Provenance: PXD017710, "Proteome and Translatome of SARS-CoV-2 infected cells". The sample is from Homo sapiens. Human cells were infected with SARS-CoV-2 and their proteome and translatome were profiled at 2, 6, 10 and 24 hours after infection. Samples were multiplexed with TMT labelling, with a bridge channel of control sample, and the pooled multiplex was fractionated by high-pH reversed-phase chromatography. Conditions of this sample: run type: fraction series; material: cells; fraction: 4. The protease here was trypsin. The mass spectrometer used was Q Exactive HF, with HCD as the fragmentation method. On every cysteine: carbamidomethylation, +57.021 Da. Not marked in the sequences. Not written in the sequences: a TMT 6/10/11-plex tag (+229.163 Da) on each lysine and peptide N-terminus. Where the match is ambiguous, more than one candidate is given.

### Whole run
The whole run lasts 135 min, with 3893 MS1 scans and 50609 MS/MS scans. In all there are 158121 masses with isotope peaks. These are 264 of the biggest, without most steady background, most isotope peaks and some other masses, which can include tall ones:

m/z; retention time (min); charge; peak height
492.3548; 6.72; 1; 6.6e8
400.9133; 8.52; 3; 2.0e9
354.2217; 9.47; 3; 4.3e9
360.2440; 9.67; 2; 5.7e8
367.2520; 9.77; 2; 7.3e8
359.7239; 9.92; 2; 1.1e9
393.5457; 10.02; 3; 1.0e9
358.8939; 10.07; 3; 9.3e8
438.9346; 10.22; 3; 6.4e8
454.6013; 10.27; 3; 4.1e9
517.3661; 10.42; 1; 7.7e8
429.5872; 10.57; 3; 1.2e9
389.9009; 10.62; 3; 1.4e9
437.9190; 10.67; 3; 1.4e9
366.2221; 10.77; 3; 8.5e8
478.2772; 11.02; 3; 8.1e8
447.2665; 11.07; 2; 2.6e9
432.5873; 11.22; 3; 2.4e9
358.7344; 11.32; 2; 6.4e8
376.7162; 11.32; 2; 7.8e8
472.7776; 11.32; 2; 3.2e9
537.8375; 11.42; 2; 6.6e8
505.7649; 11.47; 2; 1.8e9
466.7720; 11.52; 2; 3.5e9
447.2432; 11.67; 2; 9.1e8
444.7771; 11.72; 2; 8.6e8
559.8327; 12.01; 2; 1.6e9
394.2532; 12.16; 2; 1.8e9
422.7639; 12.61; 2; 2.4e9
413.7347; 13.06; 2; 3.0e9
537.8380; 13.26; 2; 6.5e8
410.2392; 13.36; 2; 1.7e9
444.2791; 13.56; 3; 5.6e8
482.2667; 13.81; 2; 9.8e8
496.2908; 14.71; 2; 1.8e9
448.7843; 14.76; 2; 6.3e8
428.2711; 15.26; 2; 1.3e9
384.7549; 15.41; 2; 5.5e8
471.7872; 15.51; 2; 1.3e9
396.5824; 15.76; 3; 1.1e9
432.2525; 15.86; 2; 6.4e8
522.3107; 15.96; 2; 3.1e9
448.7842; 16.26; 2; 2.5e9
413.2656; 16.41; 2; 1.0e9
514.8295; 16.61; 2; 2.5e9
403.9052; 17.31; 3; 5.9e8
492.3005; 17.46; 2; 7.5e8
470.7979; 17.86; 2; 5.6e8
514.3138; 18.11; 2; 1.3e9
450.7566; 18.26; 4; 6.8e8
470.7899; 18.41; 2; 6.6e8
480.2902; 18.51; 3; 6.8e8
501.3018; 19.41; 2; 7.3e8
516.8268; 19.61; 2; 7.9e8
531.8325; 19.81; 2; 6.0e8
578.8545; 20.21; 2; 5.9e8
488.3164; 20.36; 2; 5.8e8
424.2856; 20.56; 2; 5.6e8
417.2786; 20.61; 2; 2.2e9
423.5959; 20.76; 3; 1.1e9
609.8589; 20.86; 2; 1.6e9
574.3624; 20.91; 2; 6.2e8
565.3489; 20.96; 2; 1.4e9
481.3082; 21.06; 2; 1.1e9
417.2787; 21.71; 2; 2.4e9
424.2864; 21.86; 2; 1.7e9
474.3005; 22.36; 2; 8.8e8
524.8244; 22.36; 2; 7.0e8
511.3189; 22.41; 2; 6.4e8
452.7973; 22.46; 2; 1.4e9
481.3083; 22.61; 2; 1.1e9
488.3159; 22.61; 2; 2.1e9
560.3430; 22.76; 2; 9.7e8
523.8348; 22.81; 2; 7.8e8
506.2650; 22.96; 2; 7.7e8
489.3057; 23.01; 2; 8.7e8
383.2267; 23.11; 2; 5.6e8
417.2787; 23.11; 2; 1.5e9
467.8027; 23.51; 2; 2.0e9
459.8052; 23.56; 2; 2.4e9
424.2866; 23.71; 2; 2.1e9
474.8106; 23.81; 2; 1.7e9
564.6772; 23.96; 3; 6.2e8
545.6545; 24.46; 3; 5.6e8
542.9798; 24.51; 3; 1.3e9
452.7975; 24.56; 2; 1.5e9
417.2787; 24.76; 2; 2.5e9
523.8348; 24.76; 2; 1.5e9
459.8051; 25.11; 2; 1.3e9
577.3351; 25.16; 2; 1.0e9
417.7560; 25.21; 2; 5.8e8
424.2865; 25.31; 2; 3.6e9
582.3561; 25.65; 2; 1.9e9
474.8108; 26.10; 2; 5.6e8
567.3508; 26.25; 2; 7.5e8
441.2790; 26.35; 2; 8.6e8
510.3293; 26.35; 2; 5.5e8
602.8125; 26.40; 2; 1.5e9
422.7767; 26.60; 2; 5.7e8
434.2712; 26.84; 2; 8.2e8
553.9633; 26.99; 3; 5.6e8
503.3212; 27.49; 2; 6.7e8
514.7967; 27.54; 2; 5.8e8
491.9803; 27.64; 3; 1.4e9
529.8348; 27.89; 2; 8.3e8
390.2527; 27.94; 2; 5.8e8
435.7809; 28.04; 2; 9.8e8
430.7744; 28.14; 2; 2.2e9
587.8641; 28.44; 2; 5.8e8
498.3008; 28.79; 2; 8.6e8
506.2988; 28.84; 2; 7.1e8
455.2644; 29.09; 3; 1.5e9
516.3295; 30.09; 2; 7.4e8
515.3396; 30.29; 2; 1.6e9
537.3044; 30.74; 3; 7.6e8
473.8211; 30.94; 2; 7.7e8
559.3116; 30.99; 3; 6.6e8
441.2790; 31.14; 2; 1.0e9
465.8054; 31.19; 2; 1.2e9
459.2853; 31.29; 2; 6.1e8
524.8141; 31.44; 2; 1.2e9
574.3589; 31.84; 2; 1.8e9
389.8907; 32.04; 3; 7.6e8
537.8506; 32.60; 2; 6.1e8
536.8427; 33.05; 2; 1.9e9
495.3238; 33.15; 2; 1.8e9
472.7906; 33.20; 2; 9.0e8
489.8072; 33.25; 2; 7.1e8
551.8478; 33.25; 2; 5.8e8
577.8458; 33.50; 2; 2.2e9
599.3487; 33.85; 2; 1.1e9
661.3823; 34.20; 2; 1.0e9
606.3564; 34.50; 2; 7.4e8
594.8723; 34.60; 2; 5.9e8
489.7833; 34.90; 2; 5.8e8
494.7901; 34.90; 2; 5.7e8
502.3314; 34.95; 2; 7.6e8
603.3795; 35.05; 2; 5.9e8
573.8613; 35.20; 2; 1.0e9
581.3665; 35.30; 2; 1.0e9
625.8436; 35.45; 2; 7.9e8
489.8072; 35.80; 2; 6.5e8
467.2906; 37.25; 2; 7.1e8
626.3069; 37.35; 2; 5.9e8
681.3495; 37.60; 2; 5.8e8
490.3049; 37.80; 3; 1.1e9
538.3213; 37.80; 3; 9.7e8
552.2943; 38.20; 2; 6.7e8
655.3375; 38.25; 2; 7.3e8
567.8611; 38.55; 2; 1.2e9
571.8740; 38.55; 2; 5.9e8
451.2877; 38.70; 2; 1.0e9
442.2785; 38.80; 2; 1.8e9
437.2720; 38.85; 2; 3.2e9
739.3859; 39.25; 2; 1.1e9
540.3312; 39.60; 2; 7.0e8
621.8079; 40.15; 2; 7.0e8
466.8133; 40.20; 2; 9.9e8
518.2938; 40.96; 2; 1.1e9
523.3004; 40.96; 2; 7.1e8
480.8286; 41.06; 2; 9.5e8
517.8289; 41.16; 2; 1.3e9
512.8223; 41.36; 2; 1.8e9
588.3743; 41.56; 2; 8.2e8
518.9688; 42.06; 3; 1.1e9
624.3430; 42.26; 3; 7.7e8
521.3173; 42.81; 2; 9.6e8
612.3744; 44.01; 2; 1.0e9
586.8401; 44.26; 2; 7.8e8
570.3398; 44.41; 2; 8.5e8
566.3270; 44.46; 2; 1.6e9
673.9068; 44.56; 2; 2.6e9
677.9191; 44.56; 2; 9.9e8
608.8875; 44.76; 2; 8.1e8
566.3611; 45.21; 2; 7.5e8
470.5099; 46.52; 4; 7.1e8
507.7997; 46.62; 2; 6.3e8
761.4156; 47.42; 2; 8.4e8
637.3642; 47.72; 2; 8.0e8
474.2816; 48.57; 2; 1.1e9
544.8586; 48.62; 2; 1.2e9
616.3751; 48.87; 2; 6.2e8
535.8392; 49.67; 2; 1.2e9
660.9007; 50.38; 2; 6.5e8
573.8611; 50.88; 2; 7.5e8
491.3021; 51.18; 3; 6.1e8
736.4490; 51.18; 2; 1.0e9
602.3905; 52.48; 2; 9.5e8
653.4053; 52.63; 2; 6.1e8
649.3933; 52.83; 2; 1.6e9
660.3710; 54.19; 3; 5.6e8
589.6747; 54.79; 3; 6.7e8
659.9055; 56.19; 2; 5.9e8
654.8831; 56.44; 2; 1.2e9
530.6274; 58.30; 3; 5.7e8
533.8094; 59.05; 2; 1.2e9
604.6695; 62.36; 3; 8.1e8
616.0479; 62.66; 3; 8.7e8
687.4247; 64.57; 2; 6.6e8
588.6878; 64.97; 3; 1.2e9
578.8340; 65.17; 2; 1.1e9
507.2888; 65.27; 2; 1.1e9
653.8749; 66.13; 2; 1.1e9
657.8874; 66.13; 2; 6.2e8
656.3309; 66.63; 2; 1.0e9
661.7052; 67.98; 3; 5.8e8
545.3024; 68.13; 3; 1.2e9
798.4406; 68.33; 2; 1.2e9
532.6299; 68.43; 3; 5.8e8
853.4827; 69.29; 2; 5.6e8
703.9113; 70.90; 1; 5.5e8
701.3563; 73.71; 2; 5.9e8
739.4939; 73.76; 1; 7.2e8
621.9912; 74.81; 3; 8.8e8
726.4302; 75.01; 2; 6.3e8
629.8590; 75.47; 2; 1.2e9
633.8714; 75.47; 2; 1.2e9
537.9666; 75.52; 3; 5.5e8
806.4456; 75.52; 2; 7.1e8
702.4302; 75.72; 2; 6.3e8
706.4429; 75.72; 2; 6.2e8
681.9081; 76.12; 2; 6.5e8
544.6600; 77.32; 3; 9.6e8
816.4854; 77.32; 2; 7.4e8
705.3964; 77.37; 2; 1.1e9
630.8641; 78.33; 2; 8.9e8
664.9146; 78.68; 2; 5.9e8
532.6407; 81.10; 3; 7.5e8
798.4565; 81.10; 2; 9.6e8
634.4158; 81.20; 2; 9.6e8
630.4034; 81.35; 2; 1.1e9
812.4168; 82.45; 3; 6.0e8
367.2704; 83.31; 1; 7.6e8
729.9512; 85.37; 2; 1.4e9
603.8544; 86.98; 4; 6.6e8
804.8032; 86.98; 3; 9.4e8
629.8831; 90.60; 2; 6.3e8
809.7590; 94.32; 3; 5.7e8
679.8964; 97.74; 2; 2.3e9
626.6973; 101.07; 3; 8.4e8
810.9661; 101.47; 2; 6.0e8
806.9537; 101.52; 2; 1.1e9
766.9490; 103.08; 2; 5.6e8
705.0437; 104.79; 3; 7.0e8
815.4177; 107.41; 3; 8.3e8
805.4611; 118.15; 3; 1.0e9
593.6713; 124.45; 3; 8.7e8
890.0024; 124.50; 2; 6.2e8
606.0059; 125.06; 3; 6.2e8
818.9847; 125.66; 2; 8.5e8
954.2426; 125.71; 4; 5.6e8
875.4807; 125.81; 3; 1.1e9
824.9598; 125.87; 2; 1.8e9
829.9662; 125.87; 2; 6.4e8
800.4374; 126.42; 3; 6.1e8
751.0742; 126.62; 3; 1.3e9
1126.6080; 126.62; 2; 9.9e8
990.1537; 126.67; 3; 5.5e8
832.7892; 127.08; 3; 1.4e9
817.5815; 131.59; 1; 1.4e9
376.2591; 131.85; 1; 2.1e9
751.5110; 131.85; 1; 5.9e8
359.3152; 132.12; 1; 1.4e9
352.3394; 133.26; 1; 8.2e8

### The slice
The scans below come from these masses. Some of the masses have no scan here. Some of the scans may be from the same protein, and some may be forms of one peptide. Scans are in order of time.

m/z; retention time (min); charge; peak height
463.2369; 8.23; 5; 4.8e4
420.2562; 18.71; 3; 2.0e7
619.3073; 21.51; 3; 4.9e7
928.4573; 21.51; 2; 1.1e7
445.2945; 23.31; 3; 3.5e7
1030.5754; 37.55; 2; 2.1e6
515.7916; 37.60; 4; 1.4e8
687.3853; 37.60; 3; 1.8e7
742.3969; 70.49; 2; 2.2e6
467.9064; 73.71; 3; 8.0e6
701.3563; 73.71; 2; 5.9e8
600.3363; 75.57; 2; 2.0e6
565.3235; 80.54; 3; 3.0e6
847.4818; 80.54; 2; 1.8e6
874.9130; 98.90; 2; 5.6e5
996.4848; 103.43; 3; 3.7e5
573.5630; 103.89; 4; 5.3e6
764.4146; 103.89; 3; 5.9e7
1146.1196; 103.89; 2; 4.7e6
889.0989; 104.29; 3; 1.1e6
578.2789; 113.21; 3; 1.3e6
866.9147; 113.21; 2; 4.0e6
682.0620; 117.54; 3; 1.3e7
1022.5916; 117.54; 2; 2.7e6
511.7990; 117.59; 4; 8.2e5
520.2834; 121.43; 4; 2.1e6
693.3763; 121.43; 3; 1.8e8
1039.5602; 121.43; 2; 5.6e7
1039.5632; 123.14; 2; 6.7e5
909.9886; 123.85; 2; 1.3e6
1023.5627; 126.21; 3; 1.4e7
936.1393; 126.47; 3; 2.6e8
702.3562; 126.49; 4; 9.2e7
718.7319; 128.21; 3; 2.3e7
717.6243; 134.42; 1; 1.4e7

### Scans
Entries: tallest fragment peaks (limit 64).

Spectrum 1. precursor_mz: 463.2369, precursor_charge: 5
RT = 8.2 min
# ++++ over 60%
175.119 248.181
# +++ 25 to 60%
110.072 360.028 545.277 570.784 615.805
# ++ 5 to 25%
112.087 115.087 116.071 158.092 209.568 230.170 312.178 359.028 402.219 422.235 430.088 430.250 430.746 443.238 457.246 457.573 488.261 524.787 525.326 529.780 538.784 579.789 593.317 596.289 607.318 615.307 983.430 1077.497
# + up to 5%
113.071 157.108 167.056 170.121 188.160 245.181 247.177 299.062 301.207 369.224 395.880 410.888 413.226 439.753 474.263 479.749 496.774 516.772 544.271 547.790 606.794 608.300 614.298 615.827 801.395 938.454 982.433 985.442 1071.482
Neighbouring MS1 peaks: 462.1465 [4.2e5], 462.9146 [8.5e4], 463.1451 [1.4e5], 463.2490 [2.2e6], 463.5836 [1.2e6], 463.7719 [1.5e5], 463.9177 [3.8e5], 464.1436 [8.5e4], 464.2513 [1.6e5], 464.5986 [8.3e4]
Putative peptide: no confident match

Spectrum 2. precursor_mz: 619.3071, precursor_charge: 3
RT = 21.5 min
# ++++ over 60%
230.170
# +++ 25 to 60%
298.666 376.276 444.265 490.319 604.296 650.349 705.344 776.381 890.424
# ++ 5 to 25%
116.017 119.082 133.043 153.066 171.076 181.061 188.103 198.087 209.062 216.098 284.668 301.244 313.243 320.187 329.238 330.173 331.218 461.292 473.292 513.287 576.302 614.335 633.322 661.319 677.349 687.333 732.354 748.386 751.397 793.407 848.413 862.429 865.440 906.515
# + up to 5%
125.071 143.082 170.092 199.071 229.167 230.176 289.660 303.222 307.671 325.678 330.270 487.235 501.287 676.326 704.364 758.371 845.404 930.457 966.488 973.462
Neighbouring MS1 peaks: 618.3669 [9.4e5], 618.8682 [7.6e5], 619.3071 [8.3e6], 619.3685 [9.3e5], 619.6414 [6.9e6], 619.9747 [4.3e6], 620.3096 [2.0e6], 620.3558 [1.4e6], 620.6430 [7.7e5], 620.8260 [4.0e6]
Putative peptide: VDCTANTNTCNK
Estimated confidence: secure, 99%
Other candidates: none close
From: Protein disulfide-isomerase A3 (PDIA3, P30101)
What each peak is:
cleaved tag 230.170
y2 490.319
b2 444.265
b4 705.344
y1 376.276
y3 650.349
b5 776.381
b3 604.296
b6 890.424
b4-H2O 687.333
a4 677.349
y4 751.397
int NT 216.098
b1 329.238
a5 748.386
a3 576.302
y2-NH3 473.292
a1 301.244
imm C(cam) 133.043
y5 865.440
y5-NH3 848.413
int NT-H2O 198.087
y3-NH3 633.322
int NT-CO 188.103
a6 862.429
b5-H2O 758.371
b7-H2O 973.462
y6 966.488
y3^2 325.678

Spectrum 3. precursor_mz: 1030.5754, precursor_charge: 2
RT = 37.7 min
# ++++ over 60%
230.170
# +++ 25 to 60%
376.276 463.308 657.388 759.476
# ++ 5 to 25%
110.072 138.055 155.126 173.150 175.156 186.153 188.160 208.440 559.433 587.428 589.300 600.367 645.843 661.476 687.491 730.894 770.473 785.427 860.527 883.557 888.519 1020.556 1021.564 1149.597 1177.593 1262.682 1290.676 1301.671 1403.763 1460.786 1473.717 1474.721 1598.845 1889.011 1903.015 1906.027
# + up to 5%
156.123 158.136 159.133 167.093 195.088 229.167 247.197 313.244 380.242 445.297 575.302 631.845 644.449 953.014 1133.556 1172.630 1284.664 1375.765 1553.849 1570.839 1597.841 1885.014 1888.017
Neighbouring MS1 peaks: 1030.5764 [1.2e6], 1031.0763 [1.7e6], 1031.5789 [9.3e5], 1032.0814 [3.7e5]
Putative peptide: KGDECELLGHSK
Estimated confidence: secure, 99%
Other candidates: none close
From: Elongation factor Tu, mitochondrial (TUFM, P49411)
What each peak is:
cleaved tag 230.170
y2 463.308
b3 759.476
y4 657.388
y1 376.276
b1 587.428
b6 1177.593
y3 600.367
b7 1290.676
imm H 110.072
a6 1149.597
b8 1403.763
b6^2 589.300
a7 1262.682
y5 770.473
b9 1460.786
a1 559.433
y6 883.557
b7^2 645.843
y11+i 1474.721
y9 1301.671
b9^2 730.894
b4 888.519
y11 1473.717
p-H2O^2 1021.564
a4 860.527
b10+i 1598.845
b2 644.449
a8 1375.765
y2-H2O 445.297
y8 1172.630
int GH-CO 167.093
int GH 195.088
b10 1597.841

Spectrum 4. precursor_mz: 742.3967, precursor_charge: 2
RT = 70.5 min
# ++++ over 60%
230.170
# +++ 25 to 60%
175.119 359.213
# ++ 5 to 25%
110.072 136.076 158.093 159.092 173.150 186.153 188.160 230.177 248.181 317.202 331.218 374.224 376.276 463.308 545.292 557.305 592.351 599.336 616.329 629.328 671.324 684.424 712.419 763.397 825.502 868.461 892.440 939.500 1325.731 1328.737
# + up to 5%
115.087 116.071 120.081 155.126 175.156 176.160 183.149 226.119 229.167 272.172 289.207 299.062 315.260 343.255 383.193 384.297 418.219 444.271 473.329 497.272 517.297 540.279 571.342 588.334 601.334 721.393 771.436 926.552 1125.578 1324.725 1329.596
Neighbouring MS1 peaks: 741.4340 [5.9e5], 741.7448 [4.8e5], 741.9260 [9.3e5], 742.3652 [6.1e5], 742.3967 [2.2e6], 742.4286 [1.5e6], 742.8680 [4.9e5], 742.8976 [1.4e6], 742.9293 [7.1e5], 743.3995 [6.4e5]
Putative peptide: EWAFEESK
Estimated confidence: secure, 99%
Other candidates: none close
From: L-aminoadipate-semialdehyde dehydrogenase-phosphopantetheinyl transferase (AASDHPPT, Q9NRN7)
What each peak is:
cleaved tag 230.170
b1 359.213
y1 376.276
a1 331.218
b2 545.292
b3 616.329
y2 463.308
imm W 159.092
b5 892.440
b4 763.397
y5 868.461
y3 592.351
y6 939.500
a2 517.297
y4 721.393
y7 1125.578
imm F 120.081
a3 588.334

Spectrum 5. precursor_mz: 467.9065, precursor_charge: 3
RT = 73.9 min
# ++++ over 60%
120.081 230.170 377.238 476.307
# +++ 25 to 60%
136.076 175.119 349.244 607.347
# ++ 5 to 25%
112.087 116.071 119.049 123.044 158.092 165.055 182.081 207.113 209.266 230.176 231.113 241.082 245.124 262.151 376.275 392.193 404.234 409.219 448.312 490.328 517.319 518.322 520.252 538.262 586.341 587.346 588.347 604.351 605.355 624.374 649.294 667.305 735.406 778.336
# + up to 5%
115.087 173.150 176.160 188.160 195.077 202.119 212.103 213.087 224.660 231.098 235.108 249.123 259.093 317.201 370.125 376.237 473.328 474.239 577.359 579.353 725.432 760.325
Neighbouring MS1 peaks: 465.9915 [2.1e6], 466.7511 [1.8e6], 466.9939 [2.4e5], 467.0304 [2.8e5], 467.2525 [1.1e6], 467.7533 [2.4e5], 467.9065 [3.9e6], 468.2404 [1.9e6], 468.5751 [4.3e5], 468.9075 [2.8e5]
Putative peptide: FVMQEEFSR
Estimated confidence: secure, 99%
Other candidates: none close
From: Protein disulfide-isomerase A3 (PDIA3, P30101)
What each peak is:
imm F 120.081
b1 377.238
b2 476.307
cleaved tag 230.170
a1 349.244
y1 175.119
b3 607.347
y3 409.219
a2 448.312
y4 538.262
y5 667.305
y2-NH3 245.124
y1-NH3 158.092
y2 262.151
int EE-H2O 241.082
y6-NH3 778.336
int FS-CO 207.113
y4-H2O 520.252
b4 735.406
y3-NH3 392.193
y5-H2O 649.294
imm R-NH3 112.087
int EE 259.093
a3 579.353
int EE-CO 231.098
int FS 235.108

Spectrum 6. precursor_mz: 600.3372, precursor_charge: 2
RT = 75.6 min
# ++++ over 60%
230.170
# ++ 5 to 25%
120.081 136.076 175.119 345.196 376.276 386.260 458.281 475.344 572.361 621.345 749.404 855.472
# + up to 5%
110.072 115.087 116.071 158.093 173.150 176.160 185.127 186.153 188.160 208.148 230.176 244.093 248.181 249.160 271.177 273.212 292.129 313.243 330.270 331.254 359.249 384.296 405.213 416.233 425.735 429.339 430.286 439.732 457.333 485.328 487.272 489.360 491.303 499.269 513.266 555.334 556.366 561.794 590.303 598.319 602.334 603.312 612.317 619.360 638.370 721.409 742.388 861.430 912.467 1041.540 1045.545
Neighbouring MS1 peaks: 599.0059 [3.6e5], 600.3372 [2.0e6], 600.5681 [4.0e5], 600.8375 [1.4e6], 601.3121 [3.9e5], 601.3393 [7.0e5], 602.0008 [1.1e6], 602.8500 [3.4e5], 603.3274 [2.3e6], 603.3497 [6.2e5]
Putative peptide: DIYQYLR
Estimated confidence: secure, 99%
Other candidates: none close
From: G2/mitotic-specific cyclin-B2 (CCNB2, O95067)
What each peak is:
cleaved tag 230.170
imm Y 136.076
y1 175.119
b4 749.404
b3 621.345
b1 345.196
b2 458.281
y6 855.472
y1-NH3 158.093
a4 721.409
a2 430.286
y2-NH3 271.177
b5 912.467
y5 742.388

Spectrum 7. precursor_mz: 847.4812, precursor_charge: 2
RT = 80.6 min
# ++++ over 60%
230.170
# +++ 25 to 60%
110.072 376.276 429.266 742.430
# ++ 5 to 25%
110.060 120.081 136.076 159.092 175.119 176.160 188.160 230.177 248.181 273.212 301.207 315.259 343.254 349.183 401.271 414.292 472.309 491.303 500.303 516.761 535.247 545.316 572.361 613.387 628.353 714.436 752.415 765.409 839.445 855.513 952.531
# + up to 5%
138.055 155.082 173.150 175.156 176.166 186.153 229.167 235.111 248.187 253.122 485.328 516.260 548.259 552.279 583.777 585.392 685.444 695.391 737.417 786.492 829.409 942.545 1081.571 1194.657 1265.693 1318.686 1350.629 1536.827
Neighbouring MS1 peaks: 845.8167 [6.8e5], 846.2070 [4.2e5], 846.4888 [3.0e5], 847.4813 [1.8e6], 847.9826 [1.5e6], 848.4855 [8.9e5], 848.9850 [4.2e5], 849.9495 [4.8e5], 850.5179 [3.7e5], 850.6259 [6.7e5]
Putative peptide: AQALEISGGFDK
Estimated confidence: secure, 99%
Other candidates: none close
From: Serum paraoxonase/lactonase 3 (PON3, Q15166)
What each peak is:
cleaved tag 230.170
y1 376.276
b2 429.266
b5 742.430
b3 500.303
b1 301.207
b4 613.387
y6 839.445
a3 472.309
a1 273.212
a5 714.436
y5 752.415
y7 952.531
b6 855.513
a2 401.271
y2 491.303
imm F 120.081
b7 942.545
y9 1194.657
a4 585.392
y8 1081.571
b11 1318.686
y4 695.391
y10 1265.693

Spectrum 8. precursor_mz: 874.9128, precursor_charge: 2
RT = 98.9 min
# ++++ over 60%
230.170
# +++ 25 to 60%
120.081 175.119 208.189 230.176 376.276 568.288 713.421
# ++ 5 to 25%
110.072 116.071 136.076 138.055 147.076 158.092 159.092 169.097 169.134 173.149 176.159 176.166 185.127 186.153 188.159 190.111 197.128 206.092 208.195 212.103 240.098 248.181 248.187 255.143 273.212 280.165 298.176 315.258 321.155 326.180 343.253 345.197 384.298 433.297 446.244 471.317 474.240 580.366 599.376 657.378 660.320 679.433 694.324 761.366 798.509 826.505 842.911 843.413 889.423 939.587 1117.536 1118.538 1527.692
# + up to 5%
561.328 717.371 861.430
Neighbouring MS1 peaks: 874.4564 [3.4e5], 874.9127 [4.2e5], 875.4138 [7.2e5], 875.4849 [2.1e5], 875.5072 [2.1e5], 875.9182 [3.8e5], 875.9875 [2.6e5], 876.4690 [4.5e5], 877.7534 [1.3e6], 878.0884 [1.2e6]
Putative peptide: DEWTQLDM(+15.99)FYR
Estimated confidence: secure, 99%
Other candidates: none close
From: L-aminoadipate-semialdehyde dehydrogenase-phosphopantetheinyl transferase (AASDHPPT, Q9NRN7)
What each peak is:
cleaved tag 230.170
y4-CH4SO 568.288
y1 175.119
imm F 120.081
b1 345.197
imm Y 136.076
b2 474.240
a2 446.244
b5 889.423
y2-NH3 321.155
b3 660.320
b4 761.366
b7+i 1118.538
b7 1117.536
p-CH4SO^2+i 843.413
p-CH4SO^2 842.911
y1-NH3 158.092
imm W 159.092
a5 861.430

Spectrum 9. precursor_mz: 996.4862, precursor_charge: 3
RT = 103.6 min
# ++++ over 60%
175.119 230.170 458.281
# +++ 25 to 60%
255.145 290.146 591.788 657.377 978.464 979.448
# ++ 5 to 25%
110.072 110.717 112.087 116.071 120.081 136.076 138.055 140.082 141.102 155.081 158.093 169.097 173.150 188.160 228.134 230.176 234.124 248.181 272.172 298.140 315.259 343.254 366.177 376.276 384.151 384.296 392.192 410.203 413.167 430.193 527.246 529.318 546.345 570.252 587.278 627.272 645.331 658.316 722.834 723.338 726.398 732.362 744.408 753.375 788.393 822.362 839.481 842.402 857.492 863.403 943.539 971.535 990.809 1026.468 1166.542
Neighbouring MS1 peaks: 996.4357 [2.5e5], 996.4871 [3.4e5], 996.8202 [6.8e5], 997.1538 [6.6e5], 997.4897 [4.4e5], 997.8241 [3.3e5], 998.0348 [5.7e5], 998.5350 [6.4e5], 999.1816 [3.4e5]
Putative peptide: LDAQSLNLSQEDFDRYMSGQTSPR
Estimated confidence: secure, 99%
Other candidates: none close
From: Rab5 GDP/GTP exchange factor (RABGEF1, Q9UJ41)
What each peak is:
cleaved tag 230.170
y1 175.119
b2 458.281
b4 657.377
y2-NH3 255.145
y10^2 591.788
b5 744.408
imm Y 136.076
b7 971.535
y12^2+i 723.338
y2 272.172
imm F 120.081
y9 1026.468
y12^2 722.834
b1 343.254
b3 529.318
y1-NH3 158.093
imm R-NH3 112.087
b6 857.492
a1 315.259
y7 732.362
b5-H2O 726.398
y8 863.403
p-NH3^3 990.809
b6-H2O 839.481
int LN 228.134
a7 943.539
y6 645.331

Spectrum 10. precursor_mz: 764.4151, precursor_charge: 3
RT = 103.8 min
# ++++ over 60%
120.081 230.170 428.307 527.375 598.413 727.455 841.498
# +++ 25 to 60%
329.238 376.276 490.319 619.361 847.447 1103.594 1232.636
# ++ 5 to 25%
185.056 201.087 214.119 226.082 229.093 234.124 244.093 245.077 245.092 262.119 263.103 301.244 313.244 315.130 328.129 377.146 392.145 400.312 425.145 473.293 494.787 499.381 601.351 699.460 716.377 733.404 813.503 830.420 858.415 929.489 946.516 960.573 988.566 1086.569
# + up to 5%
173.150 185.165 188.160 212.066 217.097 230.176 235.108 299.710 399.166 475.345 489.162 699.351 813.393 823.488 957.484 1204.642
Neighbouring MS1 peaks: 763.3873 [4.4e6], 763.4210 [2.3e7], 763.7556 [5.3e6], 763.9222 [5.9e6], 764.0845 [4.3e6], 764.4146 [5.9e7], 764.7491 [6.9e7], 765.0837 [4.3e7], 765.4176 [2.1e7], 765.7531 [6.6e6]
Putative peptide: VVVAENFDEIVNNENK
Estimated confidence: secure, 99%
Other candidates: none close
From: Protein disulfide-isomerase A3 (PDIA3, P30101)
What each peak is:
b3 527.375
cleaved tag 230.170
b4 598.413
imm F 120.081
b5 727.455
b6 841.498
b2 428.307
y2 490.319
b1 329.238
y5 847.447
y1 376.276
b8 1103.594
b9 1232.636
y3 619.361
int DE 245.077
y4 733.404
y5-NH3 830.420
y6 946.516
b7 988.566
int FD 263.103
a1 301.244
int NF 262.119
y3-H2O 601.351
int AE 201.087
y6-NH3 929.489
int EN-H2O 226.082
y2-NH3 473.293
a5 699.460
int NFD 377.146
a6 813.503
a3 499.381
int EN 244.093
y4-NH3 716.377
int NF-CO 234.124
int NN 229.093
int AEN 315.130
a2 400.312
b8-NH3 1086.569
int VN 214.119
int FDE 392.145
a7 960.573
int FD-CO 235.108
a9 1204.642
b6-H2O 823.488

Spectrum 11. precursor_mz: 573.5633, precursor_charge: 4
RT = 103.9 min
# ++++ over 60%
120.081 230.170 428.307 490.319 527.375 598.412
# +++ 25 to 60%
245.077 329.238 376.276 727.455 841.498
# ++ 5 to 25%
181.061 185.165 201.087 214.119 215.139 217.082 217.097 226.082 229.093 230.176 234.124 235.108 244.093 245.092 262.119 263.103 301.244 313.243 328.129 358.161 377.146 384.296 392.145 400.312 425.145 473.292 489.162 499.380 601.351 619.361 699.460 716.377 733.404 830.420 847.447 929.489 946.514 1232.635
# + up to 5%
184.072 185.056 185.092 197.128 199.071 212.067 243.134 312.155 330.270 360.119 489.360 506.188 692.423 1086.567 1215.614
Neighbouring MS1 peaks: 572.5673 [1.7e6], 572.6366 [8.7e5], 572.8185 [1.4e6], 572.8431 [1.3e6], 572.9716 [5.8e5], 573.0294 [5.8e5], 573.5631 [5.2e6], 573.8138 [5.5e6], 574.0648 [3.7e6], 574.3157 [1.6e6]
Same neutral mass as scan 10, in a different charge state and at about the same time. The peaks in common include scan 10's b6, b9, y1, y2, y3, y4, y5 and y6.
Putative peptide: VVVAENFDEIVNNENK
Estimated confidence: secure, 99%
Other candidates: none close
From: Protein disulfide-isomerase A3 (PDIA3, P30101)
What each peak is:
b3 527.375
b2 428.307
cleaved tag 230.170
imm F 120.081
b4 598.412
y2 490.319
b1 329.238
y1 376.276
b5 727.455
int DE 245.077
b6 841.498
y3 619.361
a1 301.244
int FD 263.103
int EN-H2O 226.082
y5-NH3 830.420
y2-NH3 473.292
y5 847.447
y4 733.404
int AE 201.087
int DE-CO 217.082
y3-H2O 601.351
a3 499.380
int NF-CO 234.124
int FDE 392.145
int DEI 358.161
a2 400.312
int NF 262.119
int EN 244.093
int EI-CO 215.139
b9 1232.635
y6-NH3 929.489
int NFD 377.146
a5 699.460
y6 946.514
int VN 214.119
int NN 229.093
int FD-CO 235.108
y4-NH3 716.377
b8-NH3 1086.567
int EI 243.134
int ENFD 506.188
b9-NH3 1215.614

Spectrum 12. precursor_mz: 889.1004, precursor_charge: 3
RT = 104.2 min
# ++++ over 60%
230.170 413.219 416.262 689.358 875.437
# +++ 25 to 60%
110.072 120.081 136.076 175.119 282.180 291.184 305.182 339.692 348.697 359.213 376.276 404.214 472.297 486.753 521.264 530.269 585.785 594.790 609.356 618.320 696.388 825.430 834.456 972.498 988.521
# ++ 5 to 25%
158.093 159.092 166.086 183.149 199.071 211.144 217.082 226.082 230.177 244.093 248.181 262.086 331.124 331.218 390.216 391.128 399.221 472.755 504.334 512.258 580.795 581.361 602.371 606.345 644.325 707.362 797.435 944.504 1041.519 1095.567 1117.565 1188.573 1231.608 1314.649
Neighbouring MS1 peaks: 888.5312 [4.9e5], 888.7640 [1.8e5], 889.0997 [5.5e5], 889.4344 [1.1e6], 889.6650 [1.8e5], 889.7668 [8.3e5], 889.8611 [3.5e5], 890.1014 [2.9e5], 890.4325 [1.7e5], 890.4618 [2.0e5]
Putative peptide: ELHSEFSEVM(+15.99)NEIWASDQIR
Estimated confidence: secure, 99%
Other candidates: none close
From: Trifunctional enzyme subunit alpha, mitochondrial (HADHA, P40939)
What each peak is:
y7 875.437
b5^2 413.219
cleaved tag 230.170
y3 416.262
y6 689.358
b3 609.356
b2 472.297
b7-H2O^2 521.264
b5 825.430
y1 175.119
b5-H2O^2 404.214
y8 988.521
imm H 110.072
b8^2 594.790
b8-H2O^2 585.785
b6^2 486.753
imm F 120.081
b1 359.213
b3^2 305.182
b4^2 348.697
b4-H2O^2 339.692
b6 972.498
y5 618.320
b4 696.388
b7^2 530.269
b8 1188.573
int SE 217.082
y10 1231.608
imm W 159.092
int NE 244.093
y11-CH4SO 1314.649
a3 581.361
int M(+15.99)N 262.086
y9 1117.565
b9^2 644.325
a1 331.218
y1-NH3 158.093
int SDQ 331.124
a5 797.435
int M(+15.99)NE 391.128
int NE-H2O 226.082
a6 944.504
b7-H2O 1041.519
int SE-H2O 199.071

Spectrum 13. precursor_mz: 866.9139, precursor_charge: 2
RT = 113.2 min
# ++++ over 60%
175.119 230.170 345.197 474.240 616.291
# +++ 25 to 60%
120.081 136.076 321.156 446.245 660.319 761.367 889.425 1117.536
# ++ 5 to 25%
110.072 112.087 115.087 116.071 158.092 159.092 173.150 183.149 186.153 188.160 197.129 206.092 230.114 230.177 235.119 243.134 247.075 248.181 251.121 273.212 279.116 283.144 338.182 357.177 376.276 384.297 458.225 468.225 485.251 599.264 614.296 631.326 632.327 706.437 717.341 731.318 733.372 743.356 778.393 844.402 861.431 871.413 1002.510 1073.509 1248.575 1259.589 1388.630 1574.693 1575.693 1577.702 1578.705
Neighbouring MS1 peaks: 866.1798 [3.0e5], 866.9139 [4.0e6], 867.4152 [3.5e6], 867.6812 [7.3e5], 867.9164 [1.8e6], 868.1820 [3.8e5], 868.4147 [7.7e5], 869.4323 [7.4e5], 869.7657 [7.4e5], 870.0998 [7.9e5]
Compared with scan 8, this peptide measures about 16.00 Da lighter. Shared peaks include that scan's b1, b2, b3, b4, b5, b7 and y1.
Putative peptide: DEWTQLDMFYR
Estimated confidence: secure, 99%
Other candidates: none close
From: L-aminoadipate-semialdehyde dehydrogenase-phosphopantetheinyl transferase (AASDHPPT, Q9NRN7)
What each peak is:
y4 616.291
y1 175.119
b1 345.197
b2 474.240
cleaved tag 230.170
b7 1117.536
imm Y 136.076
imm F 120.081
b3 660.319
b5 889.425
a2 446.245
y2-NH3 321.156
b4 761.367
y1-NH3 158.092
a3 632.327
y10 1388.630
y9 1259.589
y8 1073.509
b4-H2O 743.356
int MF-CO 251.121
imm W 159.092
y3-NH3 468.225
a5 861.431
y2 338.182
int TQ 230.114
int MF 279.116
y3 485.251
int QLD 357.177
y5 731.318
a4 733.372
int TQLD 458.225
b8 1248.575
b6 1002.510
y4-NH3 599.264
y6 844.402
imm R-NH3 112.087
b5-H2O 871.413
int DM 247.075

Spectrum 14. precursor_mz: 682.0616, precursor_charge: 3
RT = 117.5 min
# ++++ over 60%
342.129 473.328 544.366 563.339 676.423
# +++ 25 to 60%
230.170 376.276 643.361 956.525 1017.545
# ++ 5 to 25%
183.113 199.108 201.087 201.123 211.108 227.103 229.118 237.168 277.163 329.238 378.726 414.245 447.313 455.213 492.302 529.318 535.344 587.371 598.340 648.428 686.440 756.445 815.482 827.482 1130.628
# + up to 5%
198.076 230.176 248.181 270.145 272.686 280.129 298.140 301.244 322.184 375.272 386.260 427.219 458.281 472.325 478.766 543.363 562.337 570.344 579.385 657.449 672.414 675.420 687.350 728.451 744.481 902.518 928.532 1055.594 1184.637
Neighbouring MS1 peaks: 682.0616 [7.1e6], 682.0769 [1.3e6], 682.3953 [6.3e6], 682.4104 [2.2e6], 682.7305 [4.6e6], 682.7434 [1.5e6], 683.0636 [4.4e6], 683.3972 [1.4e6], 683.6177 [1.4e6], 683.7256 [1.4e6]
Putative peptide: VYALPEDLVEVNPK
Estimated confidence: secure, 99%
Other candidates: none close
From: Plastin-2 (LCP1, P13796)
What each peak is:
b4 676.423
y2 473.328
int PED 342.129
b3 563.339
b7 1017.545
y1 376.276
cleaved tag 230.170
b2 492.302
int DL 229.118
y3 587.371
int DL-CO 201.123
b1 329.238
a4 648.428
int PE 227.103
y4 686.440
y5 815.482
b8 1130.628
int LPED 455.213
a3 535.344
int PE-CO 199.108
y2^2 237.168
y3-NH3 570.344
a1 301.244
b6 902.518

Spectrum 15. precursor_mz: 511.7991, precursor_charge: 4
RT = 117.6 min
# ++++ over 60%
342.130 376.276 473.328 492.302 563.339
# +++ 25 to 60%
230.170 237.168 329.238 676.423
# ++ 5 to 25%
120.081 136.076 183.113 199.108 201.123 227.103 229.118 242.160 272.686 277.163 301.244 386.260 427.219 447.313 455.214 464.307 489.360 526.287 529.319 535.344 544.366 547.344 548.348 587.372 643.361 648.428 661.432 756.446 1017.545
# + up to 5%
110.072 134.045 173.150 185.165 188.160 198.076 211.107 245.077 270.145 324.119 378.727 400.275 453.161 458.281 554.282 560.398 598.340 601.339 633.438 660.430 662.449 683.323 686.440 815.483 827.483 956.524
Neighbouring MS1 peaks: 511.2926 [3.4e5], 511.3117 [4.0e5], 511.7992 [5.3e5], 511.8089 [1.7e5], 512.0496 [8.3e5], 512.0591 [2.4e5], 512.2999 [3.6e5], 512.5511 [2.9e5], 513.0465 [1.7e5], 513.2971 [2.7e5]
Same neutral mass as scan 14, at another charge and at about the same time. Recurring here: scan 14's b4, b7, y1, y2, y2^2, y3, y4 and y5.
Putative peptide: VYALPEDLVEVNPK
Estimated confidence: secure, 99%
Other candidates: none close
From: Plastin-2 (LCP1, P13796)
What each peak is:
y2 473.328
b3 563.339
int PED 342.130
b2 492.302
y1 376.276
cleaved tag 230.170
b4 676.423
b1 329.238
y2^2 237.168
b7 1017.545
int LPED 455.214
int DL 229.118
a3 535.344
a1 301.244
int PE 227.103
int PE-CO 199.108
int DL-CO 201.123
a2 464.307
y3 587.372
a4 648.428
imm Y 136.076
int PEDLV 554.282
int PEDLVE 683.323
y5 815.483
y4 686.440
int ED 245.077
int PED-H2O 324.119

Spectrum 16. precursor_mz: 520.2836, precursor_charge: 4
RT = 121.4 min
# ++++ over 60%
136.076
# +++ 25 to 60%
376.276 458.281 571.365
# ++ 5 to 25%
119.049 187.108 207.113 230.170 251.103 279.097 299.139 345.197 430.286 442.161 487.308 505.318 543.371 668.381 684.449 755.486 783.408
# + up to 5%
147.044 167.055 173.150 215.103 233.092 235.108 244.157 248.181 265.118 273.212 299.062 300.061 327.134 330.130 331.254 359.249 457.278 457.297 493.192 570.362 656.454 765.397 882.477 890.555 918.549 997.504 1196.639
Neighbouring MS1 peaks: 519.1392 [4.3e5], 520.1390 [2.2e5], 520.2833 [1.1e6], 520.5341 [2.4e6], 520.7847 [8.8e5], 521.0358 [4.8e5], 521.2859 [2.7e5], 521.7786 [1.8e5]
Putative peptide: DLLIAYYDVDYEK
Estimated confidence: secure, 99%
Other candidates: none close
From: Protein disulfide-isomerase A3 (PDIA3, P30101)
What each peak is:
imm Y 136.076
b3 571.365
y1 376.276
b2 458.281
b1 345.197
b4 684.449
y2 505.318
b5 755.486
cleaved tag 230.170
int AY-CO 207.113
y3 668.381
int YD-CO 251.103
a2 430.286
int YD 279.097
int YY-CO 299.139
a3 543.371
y2-H2O 487.308
y4 783.408
int DV-CO 187.108
int YYD 442.161
int AY 235.108
b6 918.549
int DV 215.103
a4 656.454
y2-H2O^2 244.157
y5 882.477
b8 1196.639
int DVD 330.130
y6 997.504
int YY 327.134
y4-H2O 765.397
y1-NH3 359.249
int YDVD 493.192
a6 890.555

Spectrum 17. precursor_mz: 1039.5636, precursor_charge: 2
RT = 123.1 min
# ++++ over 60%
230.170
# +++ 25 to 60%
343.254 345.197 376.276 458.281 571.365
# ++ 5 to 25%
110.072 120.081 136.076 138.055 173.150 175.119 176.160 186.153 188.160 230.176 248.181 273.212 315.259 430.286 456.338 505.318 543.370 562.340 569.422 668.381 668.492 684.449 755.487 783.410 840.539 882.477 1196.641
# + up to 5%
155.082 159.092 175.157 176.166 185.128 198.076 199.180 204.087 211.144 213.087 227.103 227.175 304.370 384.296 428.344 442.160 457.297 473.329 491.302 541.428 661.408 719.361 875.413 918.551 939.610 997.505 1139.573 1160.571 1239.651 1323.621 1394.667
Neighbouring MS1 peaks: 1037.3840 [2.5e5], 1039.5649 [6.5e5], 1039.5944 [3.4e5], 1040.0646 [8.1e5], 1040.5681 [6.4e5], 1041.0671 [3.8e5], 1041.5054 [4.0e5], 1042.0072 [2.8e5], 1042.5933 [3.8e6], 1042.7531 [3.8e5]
The same neutral mass as scan 16, at another charge, but 2 min later. Recurring here: that scan's b6, b8, y1, y2, y3, y4, y5 and y6.
Putative peptide: DLLIAYYDVDYEK
Estimated confidence: secure, 99%
Other candidates: none close
From: Protein disulfide-isomerase A3 (PDIA3, P30101)
What each peak is:
cleaved tag 230.170
b3 571.365
b1 345.197
y1 376.276
b2 458.281
b4 684.449
a2 430.286
y3 668.381
b5 755.487
imm Y 136.076
a3 543.370
y2 505.318
y4 783.410
b8 1196.641
y5 882.477
y7 1160.571
int LL 227.175
b6 918.551
y8 1323.621
int YYD 442.160
int LL-CO 199.180
int IA 185.128
y6 997.505
y9 1394.667

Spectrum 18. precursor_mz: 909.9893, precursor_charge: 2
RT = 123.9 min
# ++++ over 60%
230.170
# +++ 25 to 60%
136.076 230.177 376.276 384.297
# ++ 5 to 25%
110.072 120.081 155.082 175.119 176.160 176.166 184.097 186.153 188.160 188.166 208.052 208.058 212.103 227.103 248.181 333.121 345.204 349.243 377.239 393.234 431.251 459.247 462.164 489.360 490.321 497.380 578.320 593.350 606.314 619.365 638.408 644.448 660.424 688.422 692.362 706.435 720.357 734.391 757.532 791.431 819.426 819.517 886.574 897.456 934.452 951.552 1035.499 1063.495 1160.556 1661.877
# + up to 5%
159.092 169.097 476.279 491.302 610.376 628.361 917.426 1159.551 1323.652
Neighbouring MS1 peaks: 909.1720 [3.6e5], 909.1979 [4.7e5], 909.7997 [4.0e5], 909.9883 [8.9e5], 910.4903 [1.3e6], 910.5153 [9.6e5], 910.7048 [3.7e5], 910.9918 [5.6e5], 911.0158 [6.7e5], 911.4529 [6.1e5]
Putative peptide: FLQ(+0.98)DYFDGNLK
Estimated confidence: secure, 98%
Other candidates: none close
From: Protein disulfide-isomerase A3 (PDIA3, P30101)
What each peak is:
cleaved tag 230.170
y1 376.276
imm Y 136.076
imm F 120.081
b4 734.391
b1 377.239
a1 349.243
y4 660.424
b2 490.321
y2 489.360
b3 619.365
b5 897.456
b7+i 1160.556
b7 1159.551

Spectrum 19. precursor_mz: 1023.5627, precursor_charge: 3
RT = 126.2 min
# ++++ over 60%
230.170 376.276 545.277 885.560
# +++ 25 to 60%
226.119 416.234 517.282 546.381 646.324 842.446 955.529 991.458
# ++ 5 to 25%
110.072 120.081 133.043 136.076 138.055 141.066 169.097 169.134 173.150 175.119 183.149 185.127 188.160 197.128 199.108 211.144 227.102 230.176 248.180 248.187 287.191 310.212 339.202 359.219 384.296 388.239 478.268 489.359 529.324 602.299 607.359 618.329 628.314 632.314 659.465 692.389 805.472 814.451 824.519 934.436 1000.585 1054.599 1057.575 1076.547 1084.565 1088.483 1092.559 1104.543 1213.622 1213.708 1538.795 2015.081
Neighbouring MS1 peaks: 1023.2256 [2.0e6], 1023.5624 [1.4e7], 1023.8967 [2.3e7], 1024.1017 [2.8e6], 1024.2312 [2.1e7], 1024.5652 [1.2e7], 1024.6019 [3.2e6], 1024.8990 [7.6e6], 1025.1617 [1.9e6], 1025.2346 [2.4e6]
Putative peptide: GEETPVIVGSALCALEGRDPELGLK
Estimated confidence: secure, 99%
Other candidates: none close
From: Elongation factor Tu, mitochondrial (TUFM, P49411)
What each peak is:
cleaved tag 230.170
y6 885.560
b3 545.277
y1 376.276
b6 842.446
b4 646.324
b7 955.529
b2 416.234
y3 546.381
a3 517.282
int PV 197.128
a2 388.239
a4 618.329
a6 814.451
y4 659.465
int PV-CO 169.134
int AL 185.127
b8 1054.599
b19^2 1092.559
y2 489.359
b1 287.191
int PVI 310.212
int PE 227.102
y9^2 607.359
b4-H2O 628.314
imm C(cam) 133.043
int TP 199.108
y17 2015.081
y9 1213.708
y18^2 1057.575
y7 1000.585

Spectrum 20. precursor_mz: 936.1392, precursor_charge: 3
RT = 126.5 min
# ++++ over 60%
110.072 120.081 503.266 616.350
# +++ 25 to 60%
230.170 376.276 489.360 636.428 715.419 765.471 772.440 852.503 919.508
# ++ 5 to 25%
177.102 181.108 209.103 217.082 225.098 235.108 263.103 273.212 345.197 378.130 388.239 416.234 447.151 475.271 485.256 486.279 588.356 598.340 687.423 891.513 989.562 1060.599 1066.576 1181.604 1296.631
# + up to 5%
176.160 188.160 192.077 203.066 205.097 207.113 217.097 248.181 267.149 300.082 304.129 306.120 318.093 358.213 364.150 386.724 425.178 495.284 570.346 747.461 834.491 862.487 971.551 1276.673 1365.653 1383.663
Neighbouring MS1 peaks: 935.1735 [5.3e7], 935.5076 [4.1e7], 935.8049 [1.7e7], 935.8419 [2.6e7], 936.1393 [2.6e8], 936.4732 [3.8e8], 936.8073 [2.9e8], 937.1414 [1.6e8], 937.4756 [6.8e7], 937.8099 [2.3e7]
Putative peptide: DASIVGFFDDSFSEAHSEFLK
Estimated confidence: secure, 99%
Other candidates: none close
From: Protein disulfide-isomerase A3 (PDIA3, P30101)
What each peak is:
imm F 120.081
imm H 110.072
b4 616.350
b3 503.266
b6 772.440
y5 852.503
y1 376.276
b5 715.419
cleaved tag 230.170
b7 919.508
y3 636.428
y2 489.360
y4 765.471
a4 588.356
b1 345.197
y6 989.562
b2 416.234
a7 891.513
int AH 209.103
int HS 225.098
b4-H2O 598.340
b3-H2O 485.256
b10 1296.631
a3 475.271
int FDD 378.130
y7 1060.599
b9 1181.604
a2 388.239
int SE 217.082
int FD 263.103
int SF 235.108
y6-H2O^2 486.279
b8 1066.576
int GF-CO 177.102
a5 687.423
int AH-CO 181.108
b11 1383.663
int SF-CO 207.113
y4-H2O 747.461
y5-H2O 834.491
b11-H2O 1365.653
int FSE 364.150
y9 1276.673
int DDS-H2O 300.082
int SF-H2O 217.097
y6^2 495.284
int DDS 318.093
int SEAH 425.178
int DS 203.066
int GF 205.097
y6-H2O 971.551

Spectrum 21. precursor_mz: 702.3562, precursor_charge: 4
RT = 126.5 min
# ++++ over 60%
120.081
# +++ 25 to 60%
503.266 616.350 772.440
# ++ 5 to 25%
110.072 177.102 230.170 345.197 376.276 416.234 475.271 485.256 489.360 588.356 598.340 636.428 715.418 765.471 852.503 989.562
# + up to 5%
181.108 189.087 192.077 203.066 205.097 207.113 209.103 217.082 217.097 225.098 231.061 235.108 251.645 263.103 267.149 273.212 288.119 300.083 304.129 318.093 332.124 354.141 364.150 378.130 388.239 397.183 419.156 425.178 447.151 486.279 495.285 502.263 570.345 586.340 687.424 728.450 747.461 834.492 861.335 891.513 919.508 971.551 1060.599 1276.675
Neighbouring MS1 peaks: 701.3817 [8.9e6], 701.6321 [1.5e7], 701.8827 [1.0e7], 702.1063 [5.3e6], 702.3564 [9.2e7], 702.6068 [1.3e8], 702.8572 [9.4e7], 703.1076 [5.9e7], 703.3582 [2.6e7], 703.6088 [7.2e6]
Same neutral mass as scan 20, at another charge and at about the same time. Recurring here: scan 20's y2, y3, y4, y5, y6, y6^2, y7 and y9.
Putative peptide: DASIVGFFDDSFSEAHSEFLK
Estimated confidence: secure, 99%
Other candidates: none close
From: Protein disulfide-isomerase A3 (PDIA3, P30101)
What each peak is:
imm F 120.081
b3 503.266
b4 616.350
b6 772.440
y5 852.503
y1 376.276
imm H 110.072
a4 588.356
b5 715.418
y3 636.428
y2 489.360
cleaved tag 230.170
b3-H2O 485.256
int GF-CO 177.102
b2 416.234
y4 765.471
y6 989.562
b4-H2O 598.340
b1 345.197
a3 475.271
int AH 209.103
int SF 235.108
y7 1060.599
b7 919.508
a7 891.513
int DDS-H2O 300.083
int HS 225.098
int FD 263.103
int SF-CO 207.113
y6^2 495.285
int DDS 318.093
y6-H2O^2 486.279
int SF-H2O 217.097
int DD 231.061
a2 388.239
int FDD 378.130
y5-H2O 834.492
int DS 203.066
int SE 217.082
int AH-CO 181.108
a5 687.424
int GF 205.097
int SEAH 425.178
y4-H2O 747.461
int FSE 364.150
int SEA 288.119
y9 1276.675
int HSE 354.141
y6-H2O 971.551
int SE-CO 189.087

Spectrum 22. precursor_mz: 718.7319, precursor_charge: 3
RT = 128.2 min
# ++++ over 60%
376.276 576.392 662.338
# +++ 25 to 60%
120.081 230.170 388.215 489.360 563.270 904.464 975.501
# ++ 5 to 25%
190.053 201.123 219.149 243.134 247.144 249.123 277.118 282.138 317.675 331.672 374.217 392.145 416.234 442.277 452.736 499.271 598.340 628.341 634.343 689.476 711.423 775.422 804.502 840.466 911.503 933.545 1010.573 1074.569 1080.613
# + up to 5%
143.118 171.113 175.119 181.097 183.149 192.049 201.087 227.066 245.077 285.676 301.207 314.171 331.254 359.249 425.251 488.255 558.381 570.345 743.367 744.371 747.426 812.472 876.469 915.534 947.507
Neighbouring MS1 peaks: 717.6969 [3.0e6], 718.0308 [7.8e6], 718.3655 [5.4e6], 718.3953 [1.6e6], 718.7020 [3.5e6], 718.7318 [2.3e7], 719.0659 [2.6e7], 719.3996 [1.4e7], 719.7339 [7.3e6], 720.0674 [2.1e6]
Putative peptide: ADM(+15.99)VIEAVFEDLSLK
Estimated confidence: secure, 99%
Other candidates: none close
From: Trifunctional enzyme subunit alpha, mitochondrial (HADHA, P40939)
What each peak is:
b4 662.338
y1 376.276
y3 576.392
imm F 120.081
y2 489.360
b7 975.501
b3 563.270
b6 904.464
cleaved tag 230.170
b2 416.234
b6-CH4SO 840.466
b7-CH4SO 911.503
b5 775.422
y4 689.476
int FE 277.118
y5 804.502
b4-CH4SO 598.340
int FED 392.145
a4 634.343
int FE-CO 249.123
int IE 243.134
b5-CH4SO 711.423
b8 1074.569
b3-CH4SO 499.271
int VF-CO 219.149
y6 933.545
y7 1080.613
int LS 201.123
b8-CH4SO 1010.573
int VF 247.144
int ED 245.077
int IEA 314.171
b1 301.207
int AV-CO 143.118
a7 947.507
int EA 201.087
y3-H2O 558.381
a5 747.426
int ED-H2O 227.066
a6 876.469
y6-H2O 915.534
int AV 171.113
y1-NH3 359.249

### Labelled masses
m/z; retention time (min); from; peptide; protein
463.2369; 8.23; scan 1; unknown; -
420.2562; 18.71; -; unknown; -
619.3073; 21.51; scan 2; VDCTANTNTCNK; PDIA3
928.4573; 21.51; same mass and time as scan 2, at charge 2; VDCTANTNTCNK; PDIA3
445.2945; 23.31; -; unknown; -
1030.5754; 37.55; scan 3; KGDECELLGHSK; TUFM
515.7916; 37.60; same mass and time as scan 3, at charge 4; KGDECELLGHSK; TUFM
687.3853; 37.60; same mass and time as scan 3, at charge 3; KGDECELLGHSK; TUFM
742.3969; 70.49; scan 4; EWAFEESK; AASDHPPT
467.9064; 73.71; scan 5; FVMQEEFSR; PDIA3
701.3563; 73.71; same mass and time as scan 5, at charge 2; FVMQEEFSR; PDIA3
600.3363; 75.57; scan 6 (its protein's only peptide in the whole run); DIYQYLR; CCNB2 (rests on one peptide)
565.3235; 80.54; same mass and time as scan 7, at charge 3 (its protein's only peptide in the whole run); AQALEISGGFDK; PON3 (rests on one peptide)
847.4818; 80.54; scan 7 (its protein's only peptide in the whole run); AQALEISGGFDK; PON3 (rests on one peptide)
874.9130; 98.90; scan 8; DEWTQLDM(+15.99)FYR; AASDHPPT
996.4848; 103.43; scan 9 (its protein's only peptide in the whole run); LDAQSLNLSQEDFDRYMSGQTSPR; RABGEF1 (rests on one peptide)
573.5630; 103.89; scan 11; VVVAENFDEIVNNENK; PDIA3
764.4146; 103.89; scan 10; VVVAENFDEIVNNENK; PDIA3
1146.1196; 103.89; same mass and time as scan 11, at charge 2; VVVAENFDEIVNNENK; PDIA3
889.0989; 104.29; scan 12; ELHSEFSEVM(+15.99)NEIWASDQIR; HADHA
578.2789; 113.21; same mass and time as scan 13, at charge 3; DEWTQLDMFYR; AASDHPPT
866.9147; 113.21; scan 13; DEWTQLDMFYR; AASDHPPT
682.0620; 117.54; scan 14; VYALPEDLVEVNPK; LCP1
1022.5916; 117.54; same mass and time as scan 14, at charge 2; VYALPEDLVEVNPK; LCP1
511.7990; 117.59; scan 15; VYALPEDLVEVNPK; LCP1
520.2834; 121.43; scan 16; DLLIAYYDVDYEK; PDIA3
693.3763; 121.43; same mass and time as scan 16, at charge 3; DLLIAYYDVDYEK; PDIA3
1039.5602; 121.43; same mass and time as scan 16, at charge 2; DLLIAYYDVDYEK; PDIA3
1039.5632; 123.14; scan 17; DLLIAYYDVDYEK; PDIA3
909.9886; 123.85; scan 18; FLQ(+0.98)DYFDGNLK; PDIA3
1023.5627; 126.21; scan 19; GEETPVIVGSALCALEGRDPELGLK; TUFM
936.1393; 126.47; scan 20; DASIVGFFDDSFSEAHSEFLK; PDIA3
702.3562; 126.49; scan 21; DASIVGFFDDSFSEAHSEFLK; PDIA3
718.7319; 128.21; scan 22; ADM(+15.99)VIEAVFEDLSLK; HADHA
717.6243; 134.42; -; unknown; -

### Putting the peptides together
- Scans 2, 5, 10, 11, 16, 17, 18, 20 and 21: 6 peptides of Protein disulfide-isomerase A3 (PDIA3, P30101). These scans cover residues 83-94, 153-173, 259-271, 336-344, 352-362 and 380-395 of its 505 residues.
- Scans 3 and 19: 2 peptides of Elongation factor Tu, mitochondrial (TUFM, P49411). These scans cover residues 213-237 and 289-300 of its 455 residues.
- Scans 4, 8 and 13: 2 peptides of L-aminoadipate-semialdehyde dehydrogenase-phosphopantetheinyl transferase (AASDHPPT, Q9NRN7). These scans cover residues 165-175 and 227-234 of its 309 residues.
- Scans 12 and 22: 2 peptides of Trifunctional enzyme subunit alpha, mitochondrial (HADHA, P40939). These scans cover residues 67-86 and 441-455 of its 763 residues.